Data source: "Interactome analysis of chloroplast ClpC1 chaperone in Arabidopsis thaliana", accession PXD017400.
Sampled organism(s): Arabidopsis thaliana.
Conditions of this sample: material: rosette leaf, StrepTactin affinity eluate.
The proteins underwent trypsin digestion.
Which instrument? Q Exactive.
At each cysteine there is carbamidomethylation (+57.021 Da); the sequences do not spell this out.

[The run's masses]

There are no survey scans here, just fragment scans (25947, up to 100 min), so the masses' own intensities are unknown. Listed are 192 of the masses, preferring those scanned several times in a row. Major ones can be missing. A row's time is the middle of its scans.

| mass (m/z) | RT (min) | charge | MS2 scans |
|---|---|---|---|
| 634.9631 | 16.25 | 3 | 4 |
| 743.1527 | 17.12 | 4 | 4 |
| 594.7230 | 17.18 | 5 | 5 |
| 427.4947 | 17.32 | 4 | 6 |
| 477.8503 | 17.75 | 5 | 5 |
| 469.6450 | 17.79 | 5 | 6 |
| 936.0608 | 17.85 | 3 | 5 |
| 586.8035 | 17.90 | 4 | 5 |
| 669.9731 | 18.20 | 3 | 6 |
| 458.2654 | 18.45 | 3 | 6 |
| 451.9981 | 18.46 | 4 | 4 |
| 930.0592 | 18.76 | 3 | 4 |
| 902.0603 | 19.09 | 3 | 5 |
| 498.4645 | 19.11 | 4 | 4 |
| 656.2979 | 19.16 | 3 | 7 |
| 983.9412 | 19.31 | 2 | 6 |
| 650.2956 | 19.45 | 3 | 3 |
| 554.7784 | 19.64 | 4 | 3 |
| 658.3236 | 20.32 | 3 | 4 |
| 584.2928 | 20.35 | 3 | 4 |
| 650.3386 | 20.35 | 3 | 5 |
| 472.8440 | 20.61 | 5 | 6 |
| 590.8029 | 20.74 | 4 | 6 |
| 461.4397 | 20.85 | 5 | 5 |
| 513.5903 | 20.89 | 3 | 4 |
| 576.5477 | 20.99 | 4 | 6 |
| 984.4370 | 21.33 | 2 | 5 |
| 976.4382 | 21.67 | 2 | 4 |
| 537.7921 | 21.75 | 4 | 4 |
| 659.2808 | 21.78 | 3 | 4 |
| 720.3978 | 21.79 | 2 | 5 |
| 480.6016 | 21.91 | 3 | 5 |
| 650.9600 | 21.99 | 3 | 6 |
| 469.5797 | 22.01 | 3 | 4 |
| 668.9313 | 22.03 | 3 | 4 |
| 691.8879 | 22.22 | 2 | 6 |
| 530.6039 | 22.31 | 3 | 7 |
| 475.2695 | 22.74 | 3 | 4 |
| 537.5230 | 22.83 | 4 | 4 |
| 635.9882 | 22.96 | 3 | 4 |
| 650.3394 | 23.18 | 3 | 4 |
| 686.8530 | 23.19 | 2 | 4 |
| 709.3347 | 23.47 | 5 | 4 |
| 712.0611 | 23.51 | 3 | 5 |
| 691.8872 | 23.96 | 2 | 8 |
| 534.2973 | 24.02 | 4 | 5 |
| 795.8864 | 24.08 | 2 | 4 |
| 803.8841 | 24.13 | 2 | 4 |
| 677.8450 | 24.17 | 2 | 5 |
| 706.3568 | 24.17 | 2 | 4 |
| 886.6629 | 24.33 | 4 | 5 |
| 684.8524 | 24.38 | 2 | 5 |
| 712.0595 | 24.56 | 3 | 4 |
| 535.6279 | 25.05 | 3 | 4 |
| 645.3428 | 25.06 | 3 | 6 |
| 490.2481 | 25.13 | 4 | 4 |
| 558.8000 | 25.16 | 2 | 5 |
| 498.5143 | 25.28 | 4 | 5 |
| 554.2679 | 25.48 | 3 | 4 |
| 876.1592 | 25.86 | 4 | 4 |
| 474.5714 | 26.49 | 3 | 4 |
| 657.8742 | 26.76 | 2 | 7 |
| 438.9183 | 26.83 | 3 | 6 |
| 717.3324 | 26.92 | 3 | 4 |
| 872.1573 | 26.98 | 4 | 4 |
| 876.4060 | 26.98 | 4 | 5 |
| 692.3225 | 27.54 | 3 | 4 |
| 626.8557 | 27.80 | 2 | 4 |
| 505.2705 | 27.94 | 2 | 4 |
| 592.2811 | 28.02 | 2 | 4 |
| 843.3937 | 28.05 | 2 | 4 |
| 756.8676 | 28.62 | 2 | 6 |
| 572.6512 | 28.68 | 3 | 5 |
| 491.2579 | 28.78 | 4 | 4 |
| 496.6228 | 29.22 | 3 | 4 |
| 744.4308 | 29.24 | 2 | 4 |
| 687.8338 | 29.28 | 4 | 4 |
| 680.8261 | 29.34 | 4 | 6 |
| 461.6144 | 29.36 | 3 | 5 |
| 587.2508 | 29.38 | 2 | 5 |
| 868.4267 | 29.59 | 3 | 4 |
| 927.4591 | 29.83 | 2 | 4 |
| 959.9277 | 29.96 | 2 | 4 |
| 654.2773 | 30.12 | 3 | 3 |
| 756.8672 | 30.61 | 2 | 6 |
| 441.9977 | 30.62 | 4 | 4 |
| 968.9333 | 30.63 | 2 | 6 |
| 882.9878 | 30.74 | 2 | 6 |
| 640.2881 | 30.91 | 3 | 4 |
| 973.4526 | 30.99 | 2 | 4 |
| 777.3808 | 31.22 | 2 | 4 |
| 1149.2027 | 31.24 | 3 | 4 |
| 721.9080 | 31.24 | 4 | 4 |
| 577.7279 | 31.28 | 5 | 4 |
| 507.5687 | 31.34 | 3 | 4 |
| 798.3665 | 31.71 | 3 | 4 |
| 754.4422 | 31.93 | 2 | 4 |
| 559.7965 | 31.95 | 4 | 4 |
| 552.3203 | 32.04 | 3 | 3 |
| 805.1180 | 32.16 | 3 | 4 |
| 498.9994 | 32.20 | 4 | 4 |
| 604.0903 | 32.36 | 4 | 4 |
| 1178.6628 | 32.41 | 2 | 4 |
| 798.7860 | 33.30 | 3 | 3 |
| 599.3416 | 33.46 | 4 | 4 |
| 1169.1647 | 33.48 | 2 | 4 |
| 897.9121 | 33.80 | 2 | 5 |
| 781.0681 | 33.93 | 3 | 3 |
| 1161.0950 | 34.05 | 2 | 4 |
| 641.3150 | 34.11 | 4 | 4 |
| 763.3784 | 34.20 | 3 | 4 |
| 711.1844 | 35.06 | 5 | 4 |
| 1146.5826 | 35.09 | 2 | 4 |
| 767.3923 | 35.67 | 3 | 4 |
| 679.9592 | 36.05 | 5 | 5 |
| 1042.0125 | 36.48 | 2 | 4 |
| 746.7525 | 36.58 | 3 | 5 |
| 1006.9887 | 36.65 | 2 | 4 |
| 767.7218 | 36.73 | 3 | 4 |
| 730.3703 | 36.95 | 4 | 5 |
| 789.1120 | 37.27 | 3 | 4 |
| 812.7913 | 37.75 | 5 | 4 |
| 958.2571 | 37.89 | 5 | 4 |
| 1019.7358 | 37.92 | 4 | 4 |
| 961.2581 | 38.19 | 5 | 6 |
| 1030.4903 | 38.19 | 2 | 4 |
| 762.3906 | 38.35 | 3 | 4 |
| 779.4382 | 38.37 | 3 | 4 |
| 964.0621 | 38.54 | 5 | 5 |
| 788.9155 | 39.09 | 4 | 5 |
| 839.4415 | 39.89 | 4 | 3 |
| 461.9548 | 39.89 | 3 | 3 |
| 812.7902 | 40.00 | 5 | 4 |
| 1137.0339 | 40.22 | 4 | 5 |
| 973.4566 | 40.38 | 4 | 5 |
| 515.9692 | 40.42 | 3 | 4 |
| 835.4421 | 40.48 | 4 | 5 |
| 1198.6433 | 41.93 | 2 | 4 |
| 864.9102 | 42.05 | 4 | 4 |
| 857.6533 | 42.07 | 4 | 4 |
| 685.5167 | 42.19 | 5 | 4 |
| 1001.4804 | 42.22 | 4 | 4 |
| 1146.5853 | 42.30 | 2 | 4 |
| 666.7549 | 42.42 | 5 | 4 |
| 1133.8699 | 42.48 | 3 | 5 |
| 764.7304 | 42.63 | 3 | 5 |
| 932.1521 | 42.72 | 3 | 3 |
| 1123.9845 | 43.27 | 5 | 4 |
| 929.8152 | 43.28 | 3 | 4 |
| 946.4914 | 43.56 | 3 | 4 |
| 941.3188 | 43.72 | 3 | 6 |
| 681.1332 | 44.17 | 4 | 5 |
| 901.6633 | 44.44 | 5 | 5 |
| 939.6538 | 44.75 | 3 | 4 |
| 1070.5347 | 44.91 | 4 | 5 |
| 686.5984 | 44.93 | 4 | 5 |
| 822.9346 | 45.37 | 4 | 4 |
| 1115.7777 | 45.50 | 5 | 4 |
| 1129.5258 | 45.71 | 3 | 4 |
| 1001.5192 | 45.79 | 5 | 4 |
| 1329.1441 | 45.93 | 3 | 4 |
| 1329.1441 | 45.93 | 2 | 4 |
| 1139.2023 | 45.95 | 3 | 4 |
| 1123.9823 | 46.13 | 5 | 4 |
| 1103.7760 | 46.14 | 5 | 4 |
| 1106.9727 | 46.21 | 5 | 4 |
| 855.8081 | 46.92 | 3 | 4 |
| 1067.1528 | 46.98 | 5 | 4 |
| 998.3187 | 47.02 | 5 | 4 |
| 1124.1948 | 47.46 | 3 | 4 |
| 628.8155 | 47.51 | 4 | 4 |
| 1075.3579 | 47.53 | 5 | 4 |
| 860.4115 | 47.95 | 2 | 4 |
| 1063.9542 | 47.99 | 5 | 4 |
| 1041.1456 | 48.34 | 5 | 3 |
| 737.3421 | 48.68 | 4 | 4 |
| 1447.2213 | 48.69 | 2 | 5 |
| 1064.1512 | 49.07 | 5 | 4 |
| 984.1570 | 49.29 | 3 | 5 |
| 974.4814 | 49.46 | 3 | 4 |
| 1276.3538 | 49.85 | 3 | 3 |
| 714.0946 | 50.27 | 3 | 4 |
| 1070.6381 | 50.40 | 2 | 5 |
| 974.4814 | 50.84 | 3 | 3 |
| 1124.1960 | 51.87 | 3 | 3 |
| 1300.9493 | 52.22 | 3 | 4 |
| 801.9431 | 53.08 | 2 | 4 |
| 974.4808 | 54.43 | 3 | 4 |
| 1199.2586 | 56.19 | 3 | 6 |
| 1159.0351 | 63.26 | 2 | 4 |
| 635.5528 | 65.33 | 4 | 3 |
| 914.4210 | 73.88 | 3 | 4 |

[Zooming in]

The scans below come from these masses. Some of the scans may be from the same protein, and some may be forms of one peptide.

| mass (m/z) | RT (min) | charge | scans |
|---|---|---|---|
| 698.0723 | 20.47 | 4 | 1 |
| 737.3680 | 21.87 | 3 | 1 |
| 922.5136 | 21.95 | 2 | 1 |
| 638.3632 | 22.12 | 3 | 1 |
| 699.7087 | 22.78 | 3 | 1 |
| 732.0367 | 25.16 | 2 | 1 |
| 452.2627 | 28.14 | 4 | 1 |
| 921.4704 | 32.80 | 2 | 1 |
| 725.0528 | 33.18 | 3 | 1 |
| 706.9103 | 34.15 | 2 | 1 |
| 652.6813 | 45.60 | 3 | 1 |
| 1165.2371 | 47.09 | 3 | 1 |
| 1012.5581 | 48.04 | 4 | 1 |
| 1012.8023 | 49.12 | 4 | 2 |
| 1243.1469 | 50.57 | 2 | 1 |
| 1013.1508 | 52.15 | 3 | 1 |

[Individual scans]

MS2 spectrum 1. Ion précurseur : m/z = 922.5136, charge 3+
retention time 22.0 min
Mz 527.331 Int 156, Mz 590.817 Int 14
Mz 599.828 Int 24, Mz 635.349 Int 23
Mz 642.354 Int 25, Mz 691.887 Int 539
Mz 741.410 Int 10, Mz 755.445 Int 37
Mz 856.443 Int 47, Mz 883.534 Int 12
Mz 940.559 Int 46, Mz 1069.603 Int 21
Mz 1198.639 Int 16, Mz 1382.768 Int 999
Peak identities: 635.35 b13++, 691.89 b14++, 940.56 y17++, 1382.77 b14
Candidate: IADGKIESATAVLLHSLAYLPRAAQR picked at isotope +1
Conf.: weak, 60%
Next best: none in contention
Source protein: C-terminal binding protein AN (AN, O23702), if the peptide is right

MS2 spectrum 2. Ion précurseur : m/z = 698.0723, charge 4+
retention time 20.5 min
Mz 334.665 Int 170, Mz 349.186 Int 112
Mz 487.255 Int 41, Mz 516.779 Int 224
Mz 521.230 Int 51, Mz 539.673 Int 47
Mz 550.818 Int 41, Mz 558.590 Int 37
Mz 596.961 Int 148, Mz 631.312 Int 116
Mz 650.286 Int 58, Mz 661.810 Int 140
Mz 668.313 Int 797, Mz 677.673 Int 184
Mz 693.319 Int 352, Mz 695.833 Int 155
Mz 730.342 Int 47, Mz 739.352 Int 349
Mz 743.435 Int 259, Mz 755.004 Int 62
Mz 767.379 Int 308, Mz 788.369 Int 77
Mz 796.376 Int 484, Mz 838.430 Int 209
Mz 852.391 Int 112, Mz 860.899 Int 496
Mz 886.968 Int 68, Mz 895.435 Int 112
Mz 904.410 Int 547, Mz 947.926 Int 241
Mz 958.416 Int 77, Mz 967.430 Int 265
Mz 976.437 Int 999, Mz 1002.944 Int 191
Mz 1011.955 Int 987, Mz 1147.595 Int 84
Peak identities: 334.67 b6++, 349.19 y3, 516.78 y9++, 521.23 y5, 631.31 y11++, 650.29 y6, 668.31 b6, 695.83 y12++, 730.34 y13-H2O++, 739.35 y13++, 767.38 b7, 796.38 y14++, 838.43 b8, 852.39 y15-NH3++, 860.90 y15++, 895.44 b9, 904.41 y16++, 947.93 y17++, 967.43 y18-H2O++, 976.44 y18++, 1002.94 y19-H2O++, 1011.96 y19++
Candidate: ARNPNDVAGSSENSENDLRLEGDSSR
Conf.: very strong, 99%
Next best: none in contention
Source protein: Alpha,alpha-trehalose-phosphate synthase [UDP-forming] 1 (TPS1, Q9SYM4)

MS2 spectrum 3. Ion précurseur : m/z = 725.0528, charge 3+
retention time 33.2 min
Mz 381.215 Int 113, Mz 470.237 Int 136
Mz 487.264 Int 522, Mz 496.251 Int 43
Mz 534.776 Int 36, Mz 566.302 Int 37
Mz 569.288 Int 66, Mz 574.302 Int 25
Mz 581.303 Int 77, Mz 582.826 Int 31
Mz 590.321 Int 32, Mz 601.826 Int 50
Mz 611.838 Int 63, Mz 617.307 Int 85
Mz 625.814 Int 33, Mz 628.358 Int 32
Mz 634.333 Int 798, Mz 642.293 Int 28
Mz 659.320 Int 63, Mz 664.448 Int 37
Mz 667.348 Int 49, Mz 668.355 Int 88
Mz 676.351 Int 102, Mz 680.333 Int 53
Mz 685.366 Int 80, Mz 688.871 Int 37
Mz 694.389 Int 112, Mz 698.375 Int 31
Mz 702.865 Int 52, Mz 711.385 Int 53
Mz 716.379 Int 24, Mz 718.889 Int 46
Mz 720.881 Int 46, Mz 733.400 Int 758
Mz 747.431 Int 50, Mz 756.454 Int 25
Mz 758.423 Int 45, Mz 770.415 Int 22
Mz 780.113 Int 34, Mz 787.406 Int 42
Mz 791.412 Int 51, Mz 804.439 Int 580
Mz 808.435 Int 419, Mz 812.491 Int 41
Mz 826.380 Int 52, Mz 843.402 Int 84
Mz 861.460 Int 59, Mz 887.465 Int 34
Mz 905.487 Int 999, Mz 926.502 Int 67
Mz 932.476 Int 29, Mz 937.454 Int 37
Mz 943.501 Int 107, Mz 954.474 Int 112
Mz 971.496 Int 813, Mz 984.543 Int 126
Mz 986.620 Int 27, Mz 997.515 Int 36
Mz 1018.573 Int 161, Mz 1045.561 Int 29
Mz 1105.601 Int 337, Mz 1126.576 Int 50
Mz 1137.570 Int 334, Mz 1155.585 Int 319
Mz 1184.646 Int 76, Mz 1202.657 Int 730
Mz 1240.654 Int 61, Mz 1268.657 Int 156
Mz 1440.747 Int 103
Peak identities: 470.24 y4-NH3, 487.26 y4, 496.25 internal PGNLN, 534.78 b10++, 569.29 b11-H2O++, 581.30 b6, 601.83 y11++, 617.31 y5-NH3, 634.33 y5, 659.32 internal PGNLNY, 676.35 b13-H2O++, 685.37 b13++, 694.39 b7, 716.38 y6-NH3, 720.88 b14++, 733.40 y6, 770.42 b15++, 787.41 y7-NH3, 791.41 b8-NH3, 804.44 y7, 808.44 b8, 905.49 y8, 943.50 a9, 954.47 b9-NH3, 971.50 b9, 1018.57 y9, 1105.60 y10, 1137.57 b11-H2O, 1155.59 b11, 1184.65 y11-H2O, 1202.66 y11, 1268.66 b12, 1440.75 b14
Candidate: KPSPGNLNYPSITAVFPTNR
Conf.: very strong, 99%
Next best: none in contention
Source protein: Subtilisin-like protease SBT1.6 (SBT1.6, O49607)

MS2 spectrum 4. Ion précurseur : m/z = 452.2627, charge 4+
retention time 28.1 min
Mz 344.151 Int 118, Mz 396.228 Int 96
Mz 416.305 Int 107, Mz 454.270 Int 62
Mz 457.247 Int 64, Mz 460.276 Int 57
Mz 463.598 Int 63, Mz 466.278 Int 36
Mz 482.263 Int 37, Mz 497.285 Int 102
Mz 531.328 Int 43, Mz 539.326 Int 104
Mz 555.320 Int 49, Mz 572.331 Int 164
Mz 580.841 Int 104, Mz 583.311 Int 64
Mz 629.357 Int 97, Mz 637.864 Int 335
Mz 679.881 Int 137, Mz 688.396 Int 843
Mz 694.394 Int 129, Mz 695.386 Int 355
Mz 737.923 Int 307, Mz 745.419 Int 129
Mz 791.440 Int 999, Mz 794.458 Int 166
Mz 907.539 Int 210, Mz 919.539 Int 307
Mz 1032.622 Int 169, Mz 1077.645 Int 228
Peak identities: 396.23 y6++, 416.31 y3, 460.28 y7++, 531.33 y4, 572.33 y9-NH3++, 580.84 y9++, 629.36 b11-H2O++, 637.86 y10++, 679.88 y11-NH3++, 688.40 y11++, 694.39 y5, 737.92 y12++, 791.44 y6, 794.46 y13++, 919.54 y7, 1032.62 y8
Candidate: AFLVTNQLKPYDKLR
Conf.: very strong, 99%
Next best: none in contention
Source protein: Zeta-carotene desaturase, chloroplastic/chromoplastic (ZDS1, Q38893)

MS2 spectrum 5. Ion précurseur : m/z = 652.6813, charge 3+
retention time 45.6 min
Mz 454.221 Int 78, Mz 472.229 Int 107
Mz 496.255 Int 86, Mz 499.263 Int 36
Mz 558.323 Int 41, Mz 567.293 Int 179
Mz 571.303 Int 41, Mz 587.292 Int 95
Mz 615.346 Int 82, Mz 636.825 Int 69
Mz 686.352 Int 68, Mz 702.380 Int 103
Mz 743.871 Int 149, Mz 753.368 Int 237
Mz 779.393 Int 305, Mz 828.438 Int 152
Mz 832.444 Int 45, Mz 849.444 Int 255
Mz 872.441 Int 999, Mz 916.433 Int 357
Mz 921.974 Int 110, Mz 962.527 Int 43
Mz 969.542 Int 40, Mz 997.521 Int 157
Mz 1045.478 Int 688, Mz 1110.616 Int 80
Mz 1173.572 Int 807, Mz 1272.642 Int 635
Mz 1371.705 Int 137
Peak identities: 496.26 y4, 567.29 y5, 587.29 y9++, 636.83 y10++, 686.35 y11++, 743.87 y12++, 753.37 y6, 779.39 y13++, 872.44 y15++, 916.43 y7, 921.97 y16++, 1045.48 y8, 1173.57 y9, 1272.64 y10, 1371.71 y11
Candidate: LVSVADVVKEYWATYGR
Conf.: very strong, 99%
Next best: none in contention
Source protein: Phosphoglucomutase, chloroplastic (PGMP, Q9SCY0)

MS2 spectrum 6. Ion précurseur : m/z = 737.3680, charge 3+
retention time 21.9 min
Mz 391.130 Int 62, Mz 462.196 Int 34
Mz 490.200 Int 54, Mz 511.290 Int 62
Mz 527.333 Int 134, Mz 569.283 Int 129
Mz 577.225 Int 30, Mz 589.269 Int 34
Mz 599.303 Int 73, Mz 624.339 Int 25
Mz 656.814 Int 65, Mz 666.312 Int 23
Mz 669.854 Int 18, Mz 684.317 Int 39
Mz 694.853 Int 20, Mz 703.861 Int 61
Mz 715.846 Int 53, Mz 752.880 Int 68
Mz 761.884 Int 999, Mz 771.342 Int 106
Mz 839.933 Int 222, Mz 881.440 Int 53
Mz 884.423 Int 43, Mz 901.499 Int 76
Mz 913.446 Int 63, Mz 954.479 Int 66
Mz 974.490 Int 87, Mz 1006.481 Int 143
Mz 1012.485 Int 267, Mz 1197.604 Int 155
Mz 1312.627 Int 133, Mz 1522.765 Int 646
Peak identities: 391.13 internal DAM[+15.9949]G, 511.29 internal PIDGK, 569.28 y4, 589.27 b6, 599.30 y11++, 624.34 b7-CH4SO, 656.81 y12++, 684.32 y5, 752.88 y14-H2O++, 761.88 y14++, 771.34 y6, 839.93 y16++, 881.44 b18-NH3++, 884.42 y7, 913.45 y17++, 954.48 b19++, 1006.48 y19++, 1012.49 y9, 1197.60 y11, 1312.63 y12, 1522.77 y14
Candidate: VVDAM[+15.9949]GVPIDGKGALSDHEQR
Conf.: very strong, 99%
Next best: none in contention
Source protein: ATP synthase subunit alpha, mitochondrial (ATPA, P92549)

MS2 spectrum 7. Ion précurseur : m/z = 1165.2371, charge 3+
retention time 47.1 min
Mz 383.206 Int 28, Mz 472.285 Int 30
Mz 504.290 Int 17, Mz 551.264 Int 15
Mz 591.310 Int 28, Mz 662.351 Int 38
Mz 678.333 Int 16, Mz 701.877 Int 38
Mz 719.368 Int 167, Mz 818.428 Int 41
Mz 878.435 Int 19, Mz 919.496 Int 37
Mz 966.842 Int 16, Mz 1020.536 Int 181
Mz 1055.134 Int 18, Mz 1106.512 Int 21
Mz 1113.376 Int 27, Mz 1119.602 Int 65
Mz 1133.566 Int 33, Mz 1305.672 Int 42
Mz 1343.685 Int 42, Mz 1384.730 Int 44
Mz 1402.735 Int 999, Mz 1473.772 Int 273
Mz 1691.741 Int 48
Peak identities: 383.21 internal PWV, 504.29 b5, 591.31 b6, 662.35 y6, 678.33 b7, 701.88 y13++, 719.37 y7, 818.43 y8, 919.50 y9, 1020.54 y10, 1106.51 b12, 1119.60 y11, 1305.67 y12, 1384.73 y13-H2O, 1402.74 y13, 1473.77 y14
Candidate: GIFVSSSAGNEGPN[+0.9840]GMSVTNLAPWVTTVGASTIDR
Conf.: moderate, 75%
Next best: GIFVSSSAGNEGPNGMSVTN[+0.9840]LAPWVTTVGASTIDR, very weak, 10%
Source protein: Subtilisin-like protease SBT1.6 (SBT1.6, O49607)

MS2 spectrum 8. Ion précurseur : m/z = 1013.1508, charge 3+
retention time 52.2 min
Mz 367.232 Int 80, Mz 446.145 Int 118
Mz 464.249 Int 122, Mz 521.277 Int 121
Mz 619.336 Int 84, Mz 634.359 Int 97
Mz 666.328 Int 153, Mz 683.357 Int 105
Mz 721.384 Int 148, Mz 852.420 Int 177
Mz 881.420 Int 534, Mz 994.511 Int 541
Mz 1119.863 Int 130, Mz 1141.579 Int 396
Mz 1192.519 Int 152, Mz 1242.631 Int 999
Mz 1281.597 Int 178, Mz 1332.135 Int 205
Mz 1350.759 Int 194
Peak identities: 464.25 y4, 521.28 y5, 634.36 y6, 666.33 b7-NH3, 683.36 b7, 721.38 y7, 881.42 y8, 994.51 y9, 1141.58 y10, 1242.63 y11
Candidate: AMNPGLVYDITNDDYITFLCSIGYGPK
Conf.: strong, 90%
Next best: none in contention
Source protein: Subtilisin-like protease SBT1.6 (SBT1.6, O49607)

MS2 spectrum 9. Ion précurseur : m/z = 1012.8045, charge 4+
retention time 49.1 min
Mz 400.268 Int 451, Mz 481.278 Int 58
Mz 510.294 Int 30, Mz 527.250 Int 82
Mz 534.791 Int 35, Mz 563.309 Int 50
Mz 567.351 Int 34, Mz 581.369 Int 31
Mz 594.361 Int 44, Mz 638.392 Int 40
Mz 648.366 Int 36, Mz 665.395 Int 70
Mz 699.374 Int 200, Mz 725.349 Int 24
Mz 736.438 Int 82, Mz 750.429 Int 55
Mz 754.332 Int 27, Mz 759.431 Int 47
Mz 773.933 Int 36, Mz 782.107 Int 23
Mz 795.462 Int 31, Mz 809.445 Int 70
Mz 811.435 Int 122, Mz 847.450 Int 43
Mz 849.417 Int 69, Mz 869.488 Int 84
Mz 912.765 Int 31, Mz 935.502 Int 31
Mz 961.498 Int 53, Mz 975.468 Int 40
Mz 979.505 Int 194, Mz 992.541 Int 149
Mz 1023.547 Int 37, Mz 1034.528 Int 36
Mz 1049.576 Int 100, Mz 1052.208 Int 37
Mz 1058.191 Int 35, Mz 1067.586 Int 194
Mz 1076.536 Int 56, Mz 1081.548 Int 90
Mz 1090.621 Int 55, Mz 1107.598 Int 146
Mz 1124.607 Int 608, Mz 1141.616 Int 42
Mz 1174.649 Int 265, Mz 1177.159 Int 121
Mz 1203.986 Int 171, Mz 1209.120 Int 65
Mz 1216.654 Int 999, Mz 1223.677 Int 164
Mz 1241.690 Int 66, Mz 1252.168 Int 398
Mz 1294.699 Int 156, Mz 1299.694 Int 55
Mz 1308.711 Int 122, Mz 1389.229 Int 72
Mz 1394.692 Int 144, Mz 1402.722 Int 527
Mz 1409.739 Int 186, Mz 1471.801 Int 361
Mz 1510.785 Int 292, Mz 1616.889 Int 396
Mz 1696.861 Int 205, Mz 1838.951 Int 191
Peak identities: 400.27 y3, 481.28 internal PGVNI, 510.29 internal PDLIA, 527.25 b6, 581.37 internal PEILK, 594.36 internal PGVNIL, 699.37 y6, 811.44 y24+++, 869.49 y8, 961.50 b10-H2O, 979.51 b10, 992.54 b20++, 1049.58 y10-H2O, 1067.59 y10, 1081.55 y21-NH3++, 1107.60 b11, 1124.61 y11, 1174.65 y34+++, 1216.65 y24++, 1223.68 y12, 1252.17 y25++, 1294.70 y13, 1299.69 y26-H2O++, 1308.71 y26++, 1409.74 y14, 1510.79 y15, 1616.89 b16, 1696.86 y16, 1838.95 y18
Candidate: GPN[+0.9840]GLSPEILKPDLIAPGVNILAAWTDAVGPTGLPSDPRK
Conf.: moderate, 80%
Next best: none in contention
Source protein: Subtilisin-like protease SBT1.6 (SBT1.6, O49607), if the peptide is right

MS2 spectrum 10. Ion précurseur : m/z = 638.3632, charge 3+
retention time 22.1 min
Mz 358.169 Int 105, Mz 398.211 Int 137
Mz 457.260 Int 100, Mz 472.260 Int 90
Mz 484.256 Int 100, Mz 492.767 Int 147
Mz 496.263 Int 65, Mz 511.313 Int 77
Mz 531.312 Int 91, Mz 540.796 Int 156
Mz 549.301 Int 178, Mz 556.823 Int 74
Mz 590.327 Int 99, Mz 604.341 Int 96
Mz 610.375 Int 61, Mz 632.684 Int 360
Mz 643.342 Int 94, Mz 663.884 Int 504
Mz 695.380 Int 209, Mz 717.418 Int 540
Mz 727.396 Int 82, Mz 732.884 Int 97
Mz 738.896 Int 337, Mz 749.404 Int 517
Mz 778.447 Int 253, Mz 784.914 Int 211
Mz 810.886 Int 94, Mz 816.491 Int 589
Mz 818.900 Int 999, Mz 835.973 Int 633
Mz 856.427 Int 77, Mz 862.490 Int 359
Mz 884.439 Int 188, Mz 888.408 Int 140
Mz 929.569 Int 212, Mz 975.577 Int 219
Peak identities: 358.17 b3, 492.77 b9++, 531.31 y5, 540.80 b10-NH3++, 549.30 b10++, 590.33 b11-NH3++, 632.68 p-NH3+++, 663.88 y13++, 717.42 y7, 727.40 b14++, 778.45 y15++, 784.91 b15++, 816.49 y8, 835.97 y16++, 856.43 b8, 929.57 y9
Candidate: NKDTKPGDKLVSVADVVK
Conf.: very strong, 99%
Next best: none in contention
Source protein: Phosphoglucomutase, chloroplastic (PGMP, Q9SCY0)

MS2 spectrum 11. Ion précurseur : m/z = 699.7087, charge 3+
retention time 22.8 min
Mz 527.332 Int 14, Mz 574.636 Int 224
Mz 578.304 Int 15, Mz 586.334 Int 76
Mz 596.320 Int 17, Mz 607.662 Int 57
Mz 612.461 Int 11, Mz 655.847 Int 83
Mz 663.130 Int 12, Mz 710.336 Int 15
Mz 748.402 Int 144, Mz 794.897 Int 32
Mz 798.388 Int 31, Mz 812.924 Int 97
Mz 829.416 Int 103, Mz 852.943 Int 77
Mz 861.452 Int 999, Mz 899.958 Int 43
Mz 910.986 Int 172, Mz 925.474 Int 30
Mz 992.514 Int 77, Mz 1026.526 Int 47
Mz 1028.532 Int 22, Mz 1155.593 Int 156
Peak identities: 574.64 y15+++, 607.66 y16+++, 655.85 y11++, 748.40 y13++, 812.92 y14++, 829.42 y7, 852.94 b15-H2O++, 861.45 y15++, 910.99 y16++, 992.51 y17++
Candidate: IYVPEGKPLRDNPNESLR
Conf.: strong, 90%
Next best: none in contention
Source protein: Pyruvate decarboxylase 2 (PDC2, Q9FFT4)

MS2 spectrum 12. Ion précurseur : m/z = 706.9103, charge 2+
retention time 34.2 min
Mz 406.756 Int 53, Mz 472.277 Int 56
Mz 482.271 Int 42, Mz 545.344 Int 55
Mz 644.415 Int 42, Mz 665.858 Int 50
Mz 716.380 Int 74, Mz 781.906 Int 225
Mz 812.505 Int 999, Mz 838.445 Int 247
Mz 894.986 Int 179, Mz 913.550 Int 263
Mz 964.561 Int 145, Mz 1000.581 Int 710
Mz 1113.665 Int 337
Peak identities: 406.76 y8++, 482.27 b5-H2O, 545.34 y5, 644.42 y6, 812.51 y8, 913.55 y9, 1000.58 y10, 1113.67 y11
Candidate: EGILSTPAVSAVIR
Conf.: strong, 90%
Next best: none in contention
Source protein: Phosphoglucomutase, chloroplastic (PGMP, Q9SCY0)

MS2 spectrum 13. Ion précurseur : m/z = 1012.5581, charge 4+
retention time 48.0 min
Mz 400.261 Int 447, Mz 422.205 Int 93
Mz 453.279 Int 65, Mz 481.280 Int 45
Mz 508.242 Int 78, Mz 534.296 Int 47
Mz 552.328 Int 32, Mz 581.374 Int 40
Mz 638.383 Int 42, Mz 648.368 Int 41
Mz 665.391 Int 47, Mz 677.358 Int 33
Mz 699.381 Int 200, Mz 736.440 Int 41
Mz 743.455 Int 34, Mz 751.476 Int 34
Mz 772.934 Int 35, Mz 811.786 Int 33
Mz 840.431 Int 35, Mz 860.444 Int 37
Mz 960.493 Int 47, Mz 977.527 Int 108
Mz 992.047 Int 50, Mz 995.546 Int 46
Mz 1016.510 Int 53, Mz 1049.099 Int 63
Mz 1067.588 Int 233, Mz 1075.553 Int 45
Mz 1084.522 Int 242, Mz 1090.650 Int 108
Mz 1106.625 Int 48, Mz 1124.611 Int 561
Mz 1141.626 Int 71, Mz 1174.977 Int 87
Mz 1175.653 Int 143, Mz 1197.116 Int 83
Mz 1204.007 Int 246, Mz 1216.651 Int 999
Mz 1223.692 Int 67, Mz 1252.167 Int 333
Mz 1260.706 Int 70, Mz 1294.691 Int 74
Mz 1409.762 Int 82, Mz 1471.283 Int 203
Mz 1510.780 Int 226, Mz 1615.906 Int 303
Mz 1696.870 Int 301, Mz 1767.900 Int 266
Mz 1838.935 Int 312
Peak identities: 400.26 y3, 422.21 b5-NH3, 481.28 internal PGVNI, 508.24 b6-H2O, 534.30 y10++, 699.38 y6, 772.93 b15++, 840.43 y16-NH3++, 992.05 b20++, 1067.59 y10, 1106.63 b11, 1124.61 y11, 1216.65 y24++, 1223.69 y12, 1252.17 y25++, 1260.71 b25-NH3++, 1294.69 y13, 1409.76 y14, 1471.28 y29++, 1510.78 y15, 1615.91 b16, 1696.87 y16, 1767.90 y17, 1838.94 y18
Candidate: GPNGLSPEILKPDLIAPGVNILAAWTDAVGPTGLPSDPRK
Conf.: strong, 90%
Next best: none in contention
Source protein: Subtilisin-like protease SBT1.6 (SBT1.6, O49607)

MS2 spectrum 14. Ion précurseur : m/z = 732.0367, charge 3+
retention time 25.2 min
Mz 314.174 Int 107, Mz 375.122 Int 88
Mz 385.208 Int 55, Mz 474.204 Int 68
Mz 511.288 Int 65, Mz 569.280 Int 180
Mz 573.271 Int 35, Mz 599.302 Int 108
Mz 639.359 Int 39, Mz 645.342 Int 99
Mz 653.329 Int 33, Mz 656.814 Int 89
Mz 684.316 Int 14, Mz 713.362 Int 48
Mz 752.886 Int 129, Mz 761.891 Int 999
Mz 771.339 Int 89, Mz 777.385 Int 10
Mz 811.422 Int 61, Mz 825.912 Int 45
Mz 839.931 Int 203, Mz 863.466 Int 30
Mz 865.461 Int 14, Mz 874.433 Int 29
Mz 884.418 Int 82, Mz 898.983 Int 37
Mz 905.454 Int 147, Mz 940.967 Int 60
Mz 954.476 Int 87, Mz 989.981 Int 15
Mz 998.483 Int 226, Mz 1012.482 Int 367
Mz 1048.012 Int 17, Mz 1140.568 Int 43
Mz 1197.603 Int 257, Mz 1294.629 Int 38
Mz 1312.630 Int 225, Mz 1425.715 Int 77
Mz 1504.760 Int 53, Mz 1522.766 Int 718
Against scan 6, the neutral mass is about 15.99 Da lighter. Shared peaks include that scan's y9, y11, y11++, y12, y12++, y14, y14++ and y16++. Shifted by that mass, divided by the ion's charge: scan 6's b6 to 573.27, y17++ to 905.45, y19++ to 998.48.
Peak identities: 314.17 b3, 385.21 b4, 511.29 internal PIDGK, 569.28 y4, 573.27 b6, 599.30 y11++, 656.81 y12++, 684.32 y5, 713.36 y13++, 752.89 y14-H2O++, 761.89 y14++, 771.34 y6, 811.42 y15++, 839.93 y16++, 884.42 y7, 905.45 y17++, 940.97 y18++, 989.98 y19-NH3++, 998.48 y19++, 1012.48 y9, 1048.01 y20++, 1140.57 y10, 1197.60 y11, 1294.63 y12-H2O, 1312.63 y12, 1425.72 y13, 1504.76 y14-H2O, 1522.77 y14
Candidate: VVDAMGVPIDGKGALSDHEQR
Conf.: very strong, 99%
Next best: none in contention
Source protein: ATP synthase subunit alpha, mitochondrial (ATPA, P92549)

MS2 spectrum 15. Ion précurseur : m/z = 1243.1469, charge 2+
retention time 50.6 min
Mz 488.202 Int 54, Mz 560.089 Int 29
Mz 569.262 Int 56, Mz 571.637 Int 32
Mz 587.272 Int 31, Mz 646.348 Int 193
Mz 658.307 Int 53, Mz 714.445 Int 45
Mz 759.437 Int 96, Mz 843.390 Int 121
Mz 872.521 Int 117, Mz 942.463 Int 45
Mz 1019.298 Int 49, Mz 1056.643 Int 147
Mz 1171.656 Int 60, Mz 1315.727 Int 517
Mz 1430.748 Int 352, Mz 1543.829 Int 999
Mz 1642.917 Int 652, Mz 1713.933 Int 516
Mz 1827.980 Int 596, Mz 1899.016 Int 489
Peak identities: 488.20 b5, 569.26 b6-H2O, 587.27 b6, 646.35 y6, 658.31 b7, 759.44 y7, 843.39 b9, 872.52 y8, 942.46 b10, 1056.64 y10, 1171.66 y11, 1315.73 y13, 1430.75 y14, 1543.83 y15, 1642.92 y16, 1713.93 y17, 1827.98 y18, 1899.02 y19
Candidate: AEATDVANAVLDGSDAILLGAETLR
Conf.: very strong, 99%
Next best: none in contention
Source protein: Pyruvate kinase (At3g52990, Q94KE3)

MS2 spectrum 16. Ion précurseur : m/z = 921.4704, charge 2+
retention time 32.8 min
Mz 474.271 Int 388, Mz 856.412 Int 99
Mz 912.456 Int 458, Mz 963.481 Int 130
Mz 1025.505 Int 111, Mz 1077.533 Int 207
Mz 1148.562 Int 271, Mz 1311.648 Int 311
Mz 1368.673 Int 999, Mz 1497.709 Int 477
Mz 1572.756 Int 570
Peak identities: 474.27 y4, 856.41 y14-NH3++, 912.46 p-H2O++, 963.48 y8, 1077.53 y9, 1148.56 y10, 1311.65 y11, 1368.67 b11, 1497.71 b12, 1572.76 y13
Candidate: IRNFYANFQVDEIGR
Conf.: very strong, 99%
Next best: none in contention
Source protein: ATP synthase subunit alpha, mitochondrial (ATPA, P92549)

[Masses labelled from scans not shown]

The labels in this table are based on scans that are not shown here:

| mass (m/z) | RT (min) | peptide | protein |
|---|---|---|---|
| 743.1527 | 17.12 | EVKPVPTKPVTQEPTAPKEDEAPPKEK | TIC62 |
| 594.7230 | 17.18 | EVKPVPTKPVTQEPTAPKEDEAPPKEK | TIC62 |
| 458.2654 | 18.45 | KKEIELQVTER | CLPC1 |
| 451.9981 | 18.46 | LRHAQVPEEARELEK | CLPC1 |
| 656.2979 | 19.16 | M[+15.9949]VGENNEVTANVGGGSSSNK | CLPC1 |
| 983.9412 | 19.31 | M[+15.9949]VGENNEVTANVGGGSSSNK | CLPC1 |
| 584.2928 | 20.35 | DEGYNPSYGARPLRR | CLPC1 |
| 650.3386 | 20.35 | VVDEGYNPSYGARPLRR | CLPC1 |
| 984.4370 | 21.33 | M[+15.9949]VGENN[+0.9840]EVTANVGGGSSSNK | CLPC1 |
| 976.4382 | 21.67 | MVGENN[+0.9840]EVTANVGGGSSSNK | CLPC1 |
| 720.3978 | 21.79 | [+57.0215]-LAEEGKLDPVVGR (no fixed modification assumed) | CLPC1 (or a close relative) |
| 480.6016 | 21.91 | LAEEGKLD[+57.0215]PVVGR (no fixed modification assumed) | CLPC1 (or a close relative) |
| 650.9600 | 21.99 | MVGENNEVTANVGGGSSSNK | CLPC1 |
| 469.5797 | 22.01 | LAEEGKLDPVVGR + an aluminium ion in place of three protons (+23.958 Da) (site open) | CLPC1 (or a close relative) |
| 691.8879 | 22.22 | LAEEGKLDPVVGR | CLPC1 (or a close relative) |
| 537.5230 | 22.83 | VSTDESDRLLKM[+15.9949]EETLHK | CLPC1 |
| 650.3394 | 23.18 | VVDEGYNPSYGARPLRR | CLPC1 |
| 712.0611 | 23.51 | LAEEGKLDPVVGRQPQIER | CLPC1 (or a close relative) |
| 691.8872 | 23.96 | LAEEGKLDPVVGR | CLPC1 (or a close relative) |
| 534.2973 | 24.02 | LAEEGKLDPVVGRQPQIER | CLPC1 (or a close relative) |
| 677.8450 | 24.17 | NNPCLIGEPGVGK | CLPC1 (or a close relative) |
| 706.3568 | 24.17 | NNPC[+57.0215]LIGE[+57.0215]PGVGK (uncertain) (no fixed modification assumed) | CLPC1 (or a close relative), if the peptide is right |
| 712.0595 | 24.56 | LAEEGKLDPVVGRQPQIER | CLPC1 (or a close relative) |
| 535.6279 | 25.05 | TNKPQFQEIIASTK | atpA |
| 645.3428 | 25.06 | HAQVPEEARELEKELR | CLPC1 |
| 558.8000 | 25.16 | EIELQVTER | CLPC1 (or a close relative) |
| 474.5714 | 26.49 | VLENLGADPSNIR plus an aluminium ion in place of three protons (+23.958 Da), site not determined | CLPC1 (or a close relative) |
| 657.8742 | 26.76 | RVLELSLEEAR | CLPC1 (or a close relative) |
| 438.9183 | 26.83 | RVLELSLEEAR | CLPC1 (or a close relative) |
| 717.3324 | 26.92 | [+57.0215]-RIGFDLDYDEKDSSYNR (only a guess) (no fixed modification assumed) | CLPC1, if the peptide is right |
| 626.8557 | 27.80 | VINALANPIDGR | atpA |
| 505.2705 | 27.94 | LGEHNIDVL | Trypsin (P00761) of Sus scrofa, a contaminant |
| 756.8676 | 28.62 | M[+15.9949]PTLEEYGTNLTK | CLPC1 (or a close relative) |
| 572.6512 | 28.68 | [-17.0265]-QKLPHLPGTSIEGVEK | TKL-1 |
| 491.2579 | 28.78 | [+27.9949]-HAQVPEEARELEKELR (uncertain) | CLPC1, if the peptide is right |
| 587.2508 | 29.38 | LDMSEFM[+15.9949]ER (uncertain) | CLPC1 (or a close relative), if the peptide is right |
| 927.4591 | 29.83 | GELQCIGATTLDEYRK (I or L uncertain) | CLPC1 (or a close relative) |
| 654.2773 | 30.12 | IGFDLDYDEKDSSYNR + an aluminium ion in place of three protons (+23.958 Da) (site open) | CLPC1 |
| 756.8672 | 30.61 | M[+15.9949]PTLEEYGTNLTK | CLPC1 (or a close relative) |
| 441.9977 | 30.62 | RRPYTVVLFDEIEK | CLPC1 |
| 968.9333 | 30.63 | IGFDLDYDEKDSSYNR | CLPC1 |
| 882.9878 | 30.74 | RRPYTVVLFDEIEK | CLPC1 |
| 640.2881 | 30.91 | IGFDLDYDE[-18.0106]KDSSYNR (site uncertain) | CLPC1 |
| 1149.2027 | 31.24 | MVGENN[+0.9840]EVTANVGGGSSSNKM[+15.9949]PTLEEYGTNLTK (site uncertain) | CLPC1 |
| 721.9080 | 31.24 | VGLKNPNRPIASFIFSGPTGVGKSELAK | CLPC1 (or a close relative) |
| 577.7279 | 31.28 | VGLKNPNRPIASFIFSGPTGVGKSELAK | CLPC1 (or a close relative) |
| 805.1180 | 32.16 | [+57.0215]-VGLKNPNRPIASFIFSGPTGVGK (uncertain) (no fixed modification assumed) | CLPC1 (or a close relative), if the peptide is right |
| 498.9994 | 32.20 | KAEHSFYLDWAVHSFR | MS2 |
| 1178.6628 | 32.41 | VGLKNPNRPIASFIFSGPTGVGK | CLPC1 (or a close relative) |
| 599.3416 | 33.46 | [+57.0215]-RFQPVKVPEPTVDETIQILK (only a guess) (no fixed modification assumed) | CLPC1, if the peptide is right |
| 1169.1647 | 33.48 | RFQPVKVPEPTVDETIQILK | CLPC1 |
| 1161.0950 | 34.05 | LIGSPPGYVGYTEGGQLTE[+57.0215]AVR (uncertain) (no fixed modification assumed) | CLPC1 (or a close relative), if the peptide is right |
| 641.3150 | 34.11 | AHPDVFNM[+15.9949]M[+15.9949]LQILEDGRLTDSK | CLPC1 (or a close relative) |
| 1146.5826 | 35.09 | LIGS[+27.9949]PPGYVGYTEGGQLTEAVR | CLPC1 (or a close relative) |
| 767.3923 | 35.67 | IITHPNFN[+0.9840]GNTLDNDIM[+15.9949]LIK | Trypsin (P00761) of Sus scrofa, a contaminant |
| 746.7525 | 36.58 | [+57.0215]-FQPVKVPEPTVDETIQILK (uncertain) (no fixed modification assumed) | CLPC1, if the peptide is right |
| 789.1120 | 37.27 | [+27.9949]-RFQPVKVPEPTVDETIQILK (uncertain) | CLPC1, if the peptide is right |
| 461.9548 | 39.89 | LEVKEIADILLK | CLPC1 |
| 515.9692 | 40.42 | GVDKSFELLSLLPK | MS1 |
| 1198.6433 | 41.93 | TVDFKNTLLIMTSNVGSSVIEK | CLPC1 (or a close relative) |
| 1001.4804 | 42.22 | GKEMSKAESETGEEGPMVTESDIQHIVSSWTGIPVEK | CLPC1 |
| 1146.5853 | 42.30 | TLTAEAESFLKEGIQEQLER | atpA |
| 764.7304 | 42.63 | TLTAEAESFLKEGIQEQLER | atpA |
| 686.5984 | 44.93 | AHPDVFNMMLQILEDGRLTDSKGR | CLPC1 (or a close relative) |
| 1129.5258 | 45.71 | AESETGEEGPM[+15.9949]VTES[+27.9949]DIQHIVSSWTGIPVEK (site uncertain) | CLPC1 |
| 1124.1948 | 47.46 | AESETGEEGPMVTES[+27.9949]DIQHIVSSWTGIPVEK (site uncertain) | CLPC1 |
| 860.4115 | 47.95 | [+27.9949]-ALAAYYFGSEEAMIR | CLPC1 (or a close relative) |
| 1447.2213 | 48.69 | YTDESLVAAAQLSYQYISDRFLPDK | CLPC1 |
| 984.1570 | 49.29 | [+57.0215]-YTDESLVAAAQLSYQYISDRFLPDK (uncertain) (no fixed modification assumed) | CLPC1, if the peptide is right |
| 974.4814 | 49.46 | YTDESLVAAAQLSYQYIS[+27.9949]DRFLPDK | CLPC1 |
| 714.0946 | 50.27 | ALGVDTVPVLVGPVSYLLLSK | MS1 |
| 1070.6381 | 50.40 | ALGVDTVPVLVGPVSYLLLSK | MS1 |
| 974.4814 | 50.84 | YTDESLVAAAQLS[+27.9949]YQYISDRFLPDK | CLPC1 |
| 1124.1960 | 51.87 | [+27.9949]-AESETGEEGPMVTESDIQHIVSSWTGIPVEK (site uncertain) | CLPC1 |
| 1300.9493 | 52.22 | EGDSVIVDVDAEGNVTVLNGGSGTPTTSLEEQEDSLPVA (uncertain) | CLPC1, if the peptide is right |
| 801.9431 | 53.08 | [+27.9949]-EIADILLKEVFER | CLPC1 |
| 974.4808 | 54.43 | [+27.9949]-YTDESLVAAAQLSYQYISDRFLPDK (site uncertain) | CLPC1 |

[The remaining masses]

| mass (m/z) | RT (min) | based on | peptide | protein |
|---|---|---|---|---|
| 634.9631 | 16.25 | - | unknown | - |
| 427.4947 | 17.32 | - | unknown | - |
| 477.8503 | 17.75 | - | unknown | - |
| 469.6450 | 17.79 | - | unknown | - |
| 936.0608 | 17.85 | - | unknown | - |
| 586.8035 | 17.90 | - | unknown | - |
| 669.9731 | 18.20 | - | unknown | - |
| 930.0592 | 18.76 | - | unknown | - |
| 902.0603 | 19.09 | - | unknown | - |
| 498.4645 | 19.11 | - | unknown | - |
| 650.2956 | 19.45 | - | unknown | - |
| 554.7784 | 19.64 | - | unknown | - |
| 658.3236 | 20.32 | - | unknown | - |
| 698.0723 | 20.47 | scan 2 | ARNPNDVAGSSENSENDLRLEGDSSR | TPS1 |
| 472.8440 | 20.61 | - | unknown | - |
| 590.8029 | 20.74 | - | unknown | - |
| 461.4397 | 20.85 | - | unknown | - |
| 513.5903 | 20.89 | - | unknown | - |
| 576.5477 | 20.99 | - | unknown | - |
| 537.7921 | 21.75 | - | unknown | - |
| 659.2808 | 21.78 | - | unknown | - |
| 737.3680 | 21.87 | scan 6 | VVDAM[+15.9949]GVPIDGKGALSDHEQR | ATPA |
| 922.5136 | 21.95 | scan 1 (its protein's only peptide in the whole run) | IADGKIESATAVLLHSLAYLPRAAQR picked at isotope +1 (uncertain) | AN, if the peptide is right (rests on one peptide) |
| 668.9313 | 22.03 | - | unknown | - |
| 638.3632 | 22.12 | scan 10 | NKDTKPGDKLVSVADVVK | PGMP |
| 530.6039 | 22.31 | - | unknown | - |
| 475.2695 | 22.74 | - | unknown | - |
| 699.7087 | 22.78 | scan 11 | IYVPEGKPLRDNPNESLR | PDC2 |
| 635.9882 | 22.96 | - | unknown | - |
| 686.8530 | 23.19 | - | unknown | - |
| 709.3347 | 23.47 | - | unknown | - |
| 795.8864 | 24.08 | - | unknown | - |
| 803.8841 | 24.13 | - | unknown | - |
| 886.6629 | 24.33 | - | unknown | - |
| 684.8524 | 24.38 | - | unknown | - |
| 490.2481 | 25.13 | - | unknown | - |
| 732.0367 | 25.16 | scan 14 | VVDAMGVPIDGKGALSDHEQR | ATPA |
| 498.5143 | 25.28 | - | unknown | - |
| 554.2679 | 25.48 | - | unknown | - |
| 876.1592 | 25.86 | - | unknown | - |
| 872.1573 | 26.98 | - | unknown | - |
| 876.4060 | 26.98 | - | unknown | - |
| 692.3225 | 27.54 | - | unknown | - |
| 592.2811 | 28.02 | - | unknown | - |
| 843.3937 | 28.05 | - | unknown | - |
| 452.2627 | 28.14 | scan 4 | AFLVTNQLKPYDKLR | ZDS1 |
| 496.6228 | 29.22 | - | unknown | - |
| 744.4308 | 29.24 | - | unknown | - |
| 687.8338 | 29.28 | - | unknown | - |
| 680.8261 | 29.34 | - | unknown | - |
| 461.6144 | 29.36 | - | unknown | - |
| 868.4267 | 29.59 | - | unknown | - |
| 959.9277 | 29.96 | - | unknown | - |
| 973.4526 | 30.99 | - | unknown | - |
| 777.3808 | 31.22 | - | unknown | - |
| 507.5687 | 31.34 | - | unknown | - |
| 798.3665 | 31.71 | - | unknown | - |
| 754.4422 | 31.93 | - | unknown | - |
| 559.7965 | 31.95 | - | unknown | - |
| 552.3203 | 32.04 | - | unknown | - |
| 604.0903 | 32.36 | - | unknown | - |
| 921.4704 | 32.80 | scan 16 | IRNFYANFQVDEIGR | ATPA |
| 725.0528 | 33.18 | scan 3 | KPSPGNLNYPSITAVFPTNR | SBT1.6 |
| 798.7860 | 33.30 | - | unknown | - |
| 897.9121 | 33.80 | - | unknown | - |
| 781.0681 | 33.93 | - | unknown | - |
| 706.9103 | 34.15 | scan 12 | EGILSTPAVSAVIR | PGMP |
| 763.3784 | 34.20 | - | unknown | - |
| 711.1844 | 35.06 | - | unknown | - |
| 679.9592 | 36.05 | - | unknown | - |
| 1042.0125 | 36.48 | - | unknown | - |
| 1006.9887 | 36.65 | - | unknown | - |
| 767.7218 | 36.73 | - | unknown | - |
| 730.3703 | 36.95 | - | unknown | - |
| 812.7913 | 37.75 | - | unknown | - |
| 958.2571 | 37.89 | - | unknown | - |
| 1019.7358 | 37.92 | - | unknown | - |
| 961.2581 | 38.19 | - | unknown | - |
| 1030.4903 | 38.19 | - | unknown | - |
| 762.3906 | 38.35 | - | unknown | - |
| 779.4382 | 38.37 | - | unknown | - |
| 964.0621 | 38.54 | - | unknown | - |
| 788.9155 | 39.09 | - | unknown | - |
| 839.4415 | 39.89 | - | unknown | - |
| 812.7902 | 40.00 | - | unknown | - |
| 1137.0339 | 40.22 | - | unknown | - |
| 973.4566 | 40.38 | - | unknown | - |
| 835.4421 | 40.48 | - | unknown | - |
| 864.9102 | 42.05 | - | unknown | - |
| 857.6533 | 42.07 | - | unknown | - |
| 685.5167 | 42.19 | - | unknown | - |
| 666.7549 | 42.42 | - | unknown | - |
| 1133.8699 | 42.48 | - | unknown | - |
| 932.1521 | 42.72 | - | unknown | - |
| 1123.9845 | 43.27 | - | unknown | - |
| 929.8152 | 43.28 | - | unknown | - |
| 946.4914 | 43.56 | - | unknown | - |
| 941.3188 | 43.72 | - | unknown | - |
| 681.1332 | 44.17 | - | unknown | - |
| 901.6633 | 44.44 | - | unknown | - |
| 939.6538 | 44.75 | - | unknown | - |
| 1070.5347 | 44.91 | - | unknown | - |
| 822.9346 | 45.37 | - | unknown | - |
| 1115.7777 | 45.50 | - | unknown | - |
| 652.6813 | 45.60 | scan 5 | LVSVADVVKEYWATYGR | PGMP |
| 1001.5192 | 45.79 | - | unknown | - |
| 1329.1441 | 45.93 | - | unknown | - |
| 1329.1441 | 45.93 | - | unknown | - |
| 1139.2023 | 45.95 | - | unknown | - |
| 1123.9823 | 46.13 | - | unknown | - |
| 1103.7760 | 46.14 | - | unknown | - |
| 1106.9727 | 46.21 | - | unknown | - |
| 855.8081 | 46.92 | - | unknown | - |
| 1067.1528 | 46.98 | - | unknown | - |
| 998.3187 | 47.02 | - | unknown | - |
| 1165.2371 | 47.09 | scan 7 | GIFVSSSAGNEGPN[+0.9840]GMSVTNLAPWVTTVGASTIDR (uncertain) | SBT1.6 |
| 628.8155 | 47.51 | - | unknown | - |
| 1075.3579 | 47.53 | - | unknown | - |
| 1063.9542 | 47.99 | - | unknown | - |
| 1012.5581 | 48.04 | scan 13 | GPNGLSPEILKPDLIAPGVNILAAWTDAVGPTGLPSDPRK | SBT1.6 |
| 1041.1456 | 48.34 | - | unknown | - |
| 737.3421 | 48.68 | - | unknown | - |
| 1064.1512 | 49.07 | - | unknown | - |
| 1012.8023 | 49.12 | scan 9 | GPN[+0.9840]GLSPEILKPDLIAPGVNILAAWTDAVGPTGLPSDPRK (uncertain) | SBT1.6, if the peptide is right |
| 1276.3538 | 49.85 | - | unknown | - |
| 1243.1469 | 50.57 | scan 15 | AEATDVANAVLDGSDAILLGAETLR | Pyruvate kinase (Q94KE3) |
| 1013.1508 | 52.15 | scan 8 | AMNPGLVYDITNDDYITFLCSIGYGPK | SBT1.6 |
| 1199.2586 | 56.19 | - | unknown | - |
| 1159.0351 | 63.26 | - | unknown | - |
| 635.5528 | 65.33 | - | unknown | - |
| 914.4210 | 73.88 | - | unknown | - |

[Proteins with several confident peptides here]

- Scans 3, 7, 8 and 13: 4 peptides of Subtilisin-like protease SBT1.6 (SBT1.6, O49607). These scans cover residues 302-336, 489-528, 605-631 and 648-667 of its 764 residues. Scan 9 may belong here too.
- Scans 5, 10 and 12: 3 peptides of Phosphoglucomutase, chloroplastic (PGMP, Q9SCY0). These scans cover residues 155-168 and 463-488 of its 623 residues.
- Scans 6, 14 and 16: 2 peptides of ATP synthase subunit alpha, mitochondrial (ATPA, P92549). These scans cover residues 18-32 and 109-129 of its 507 residues.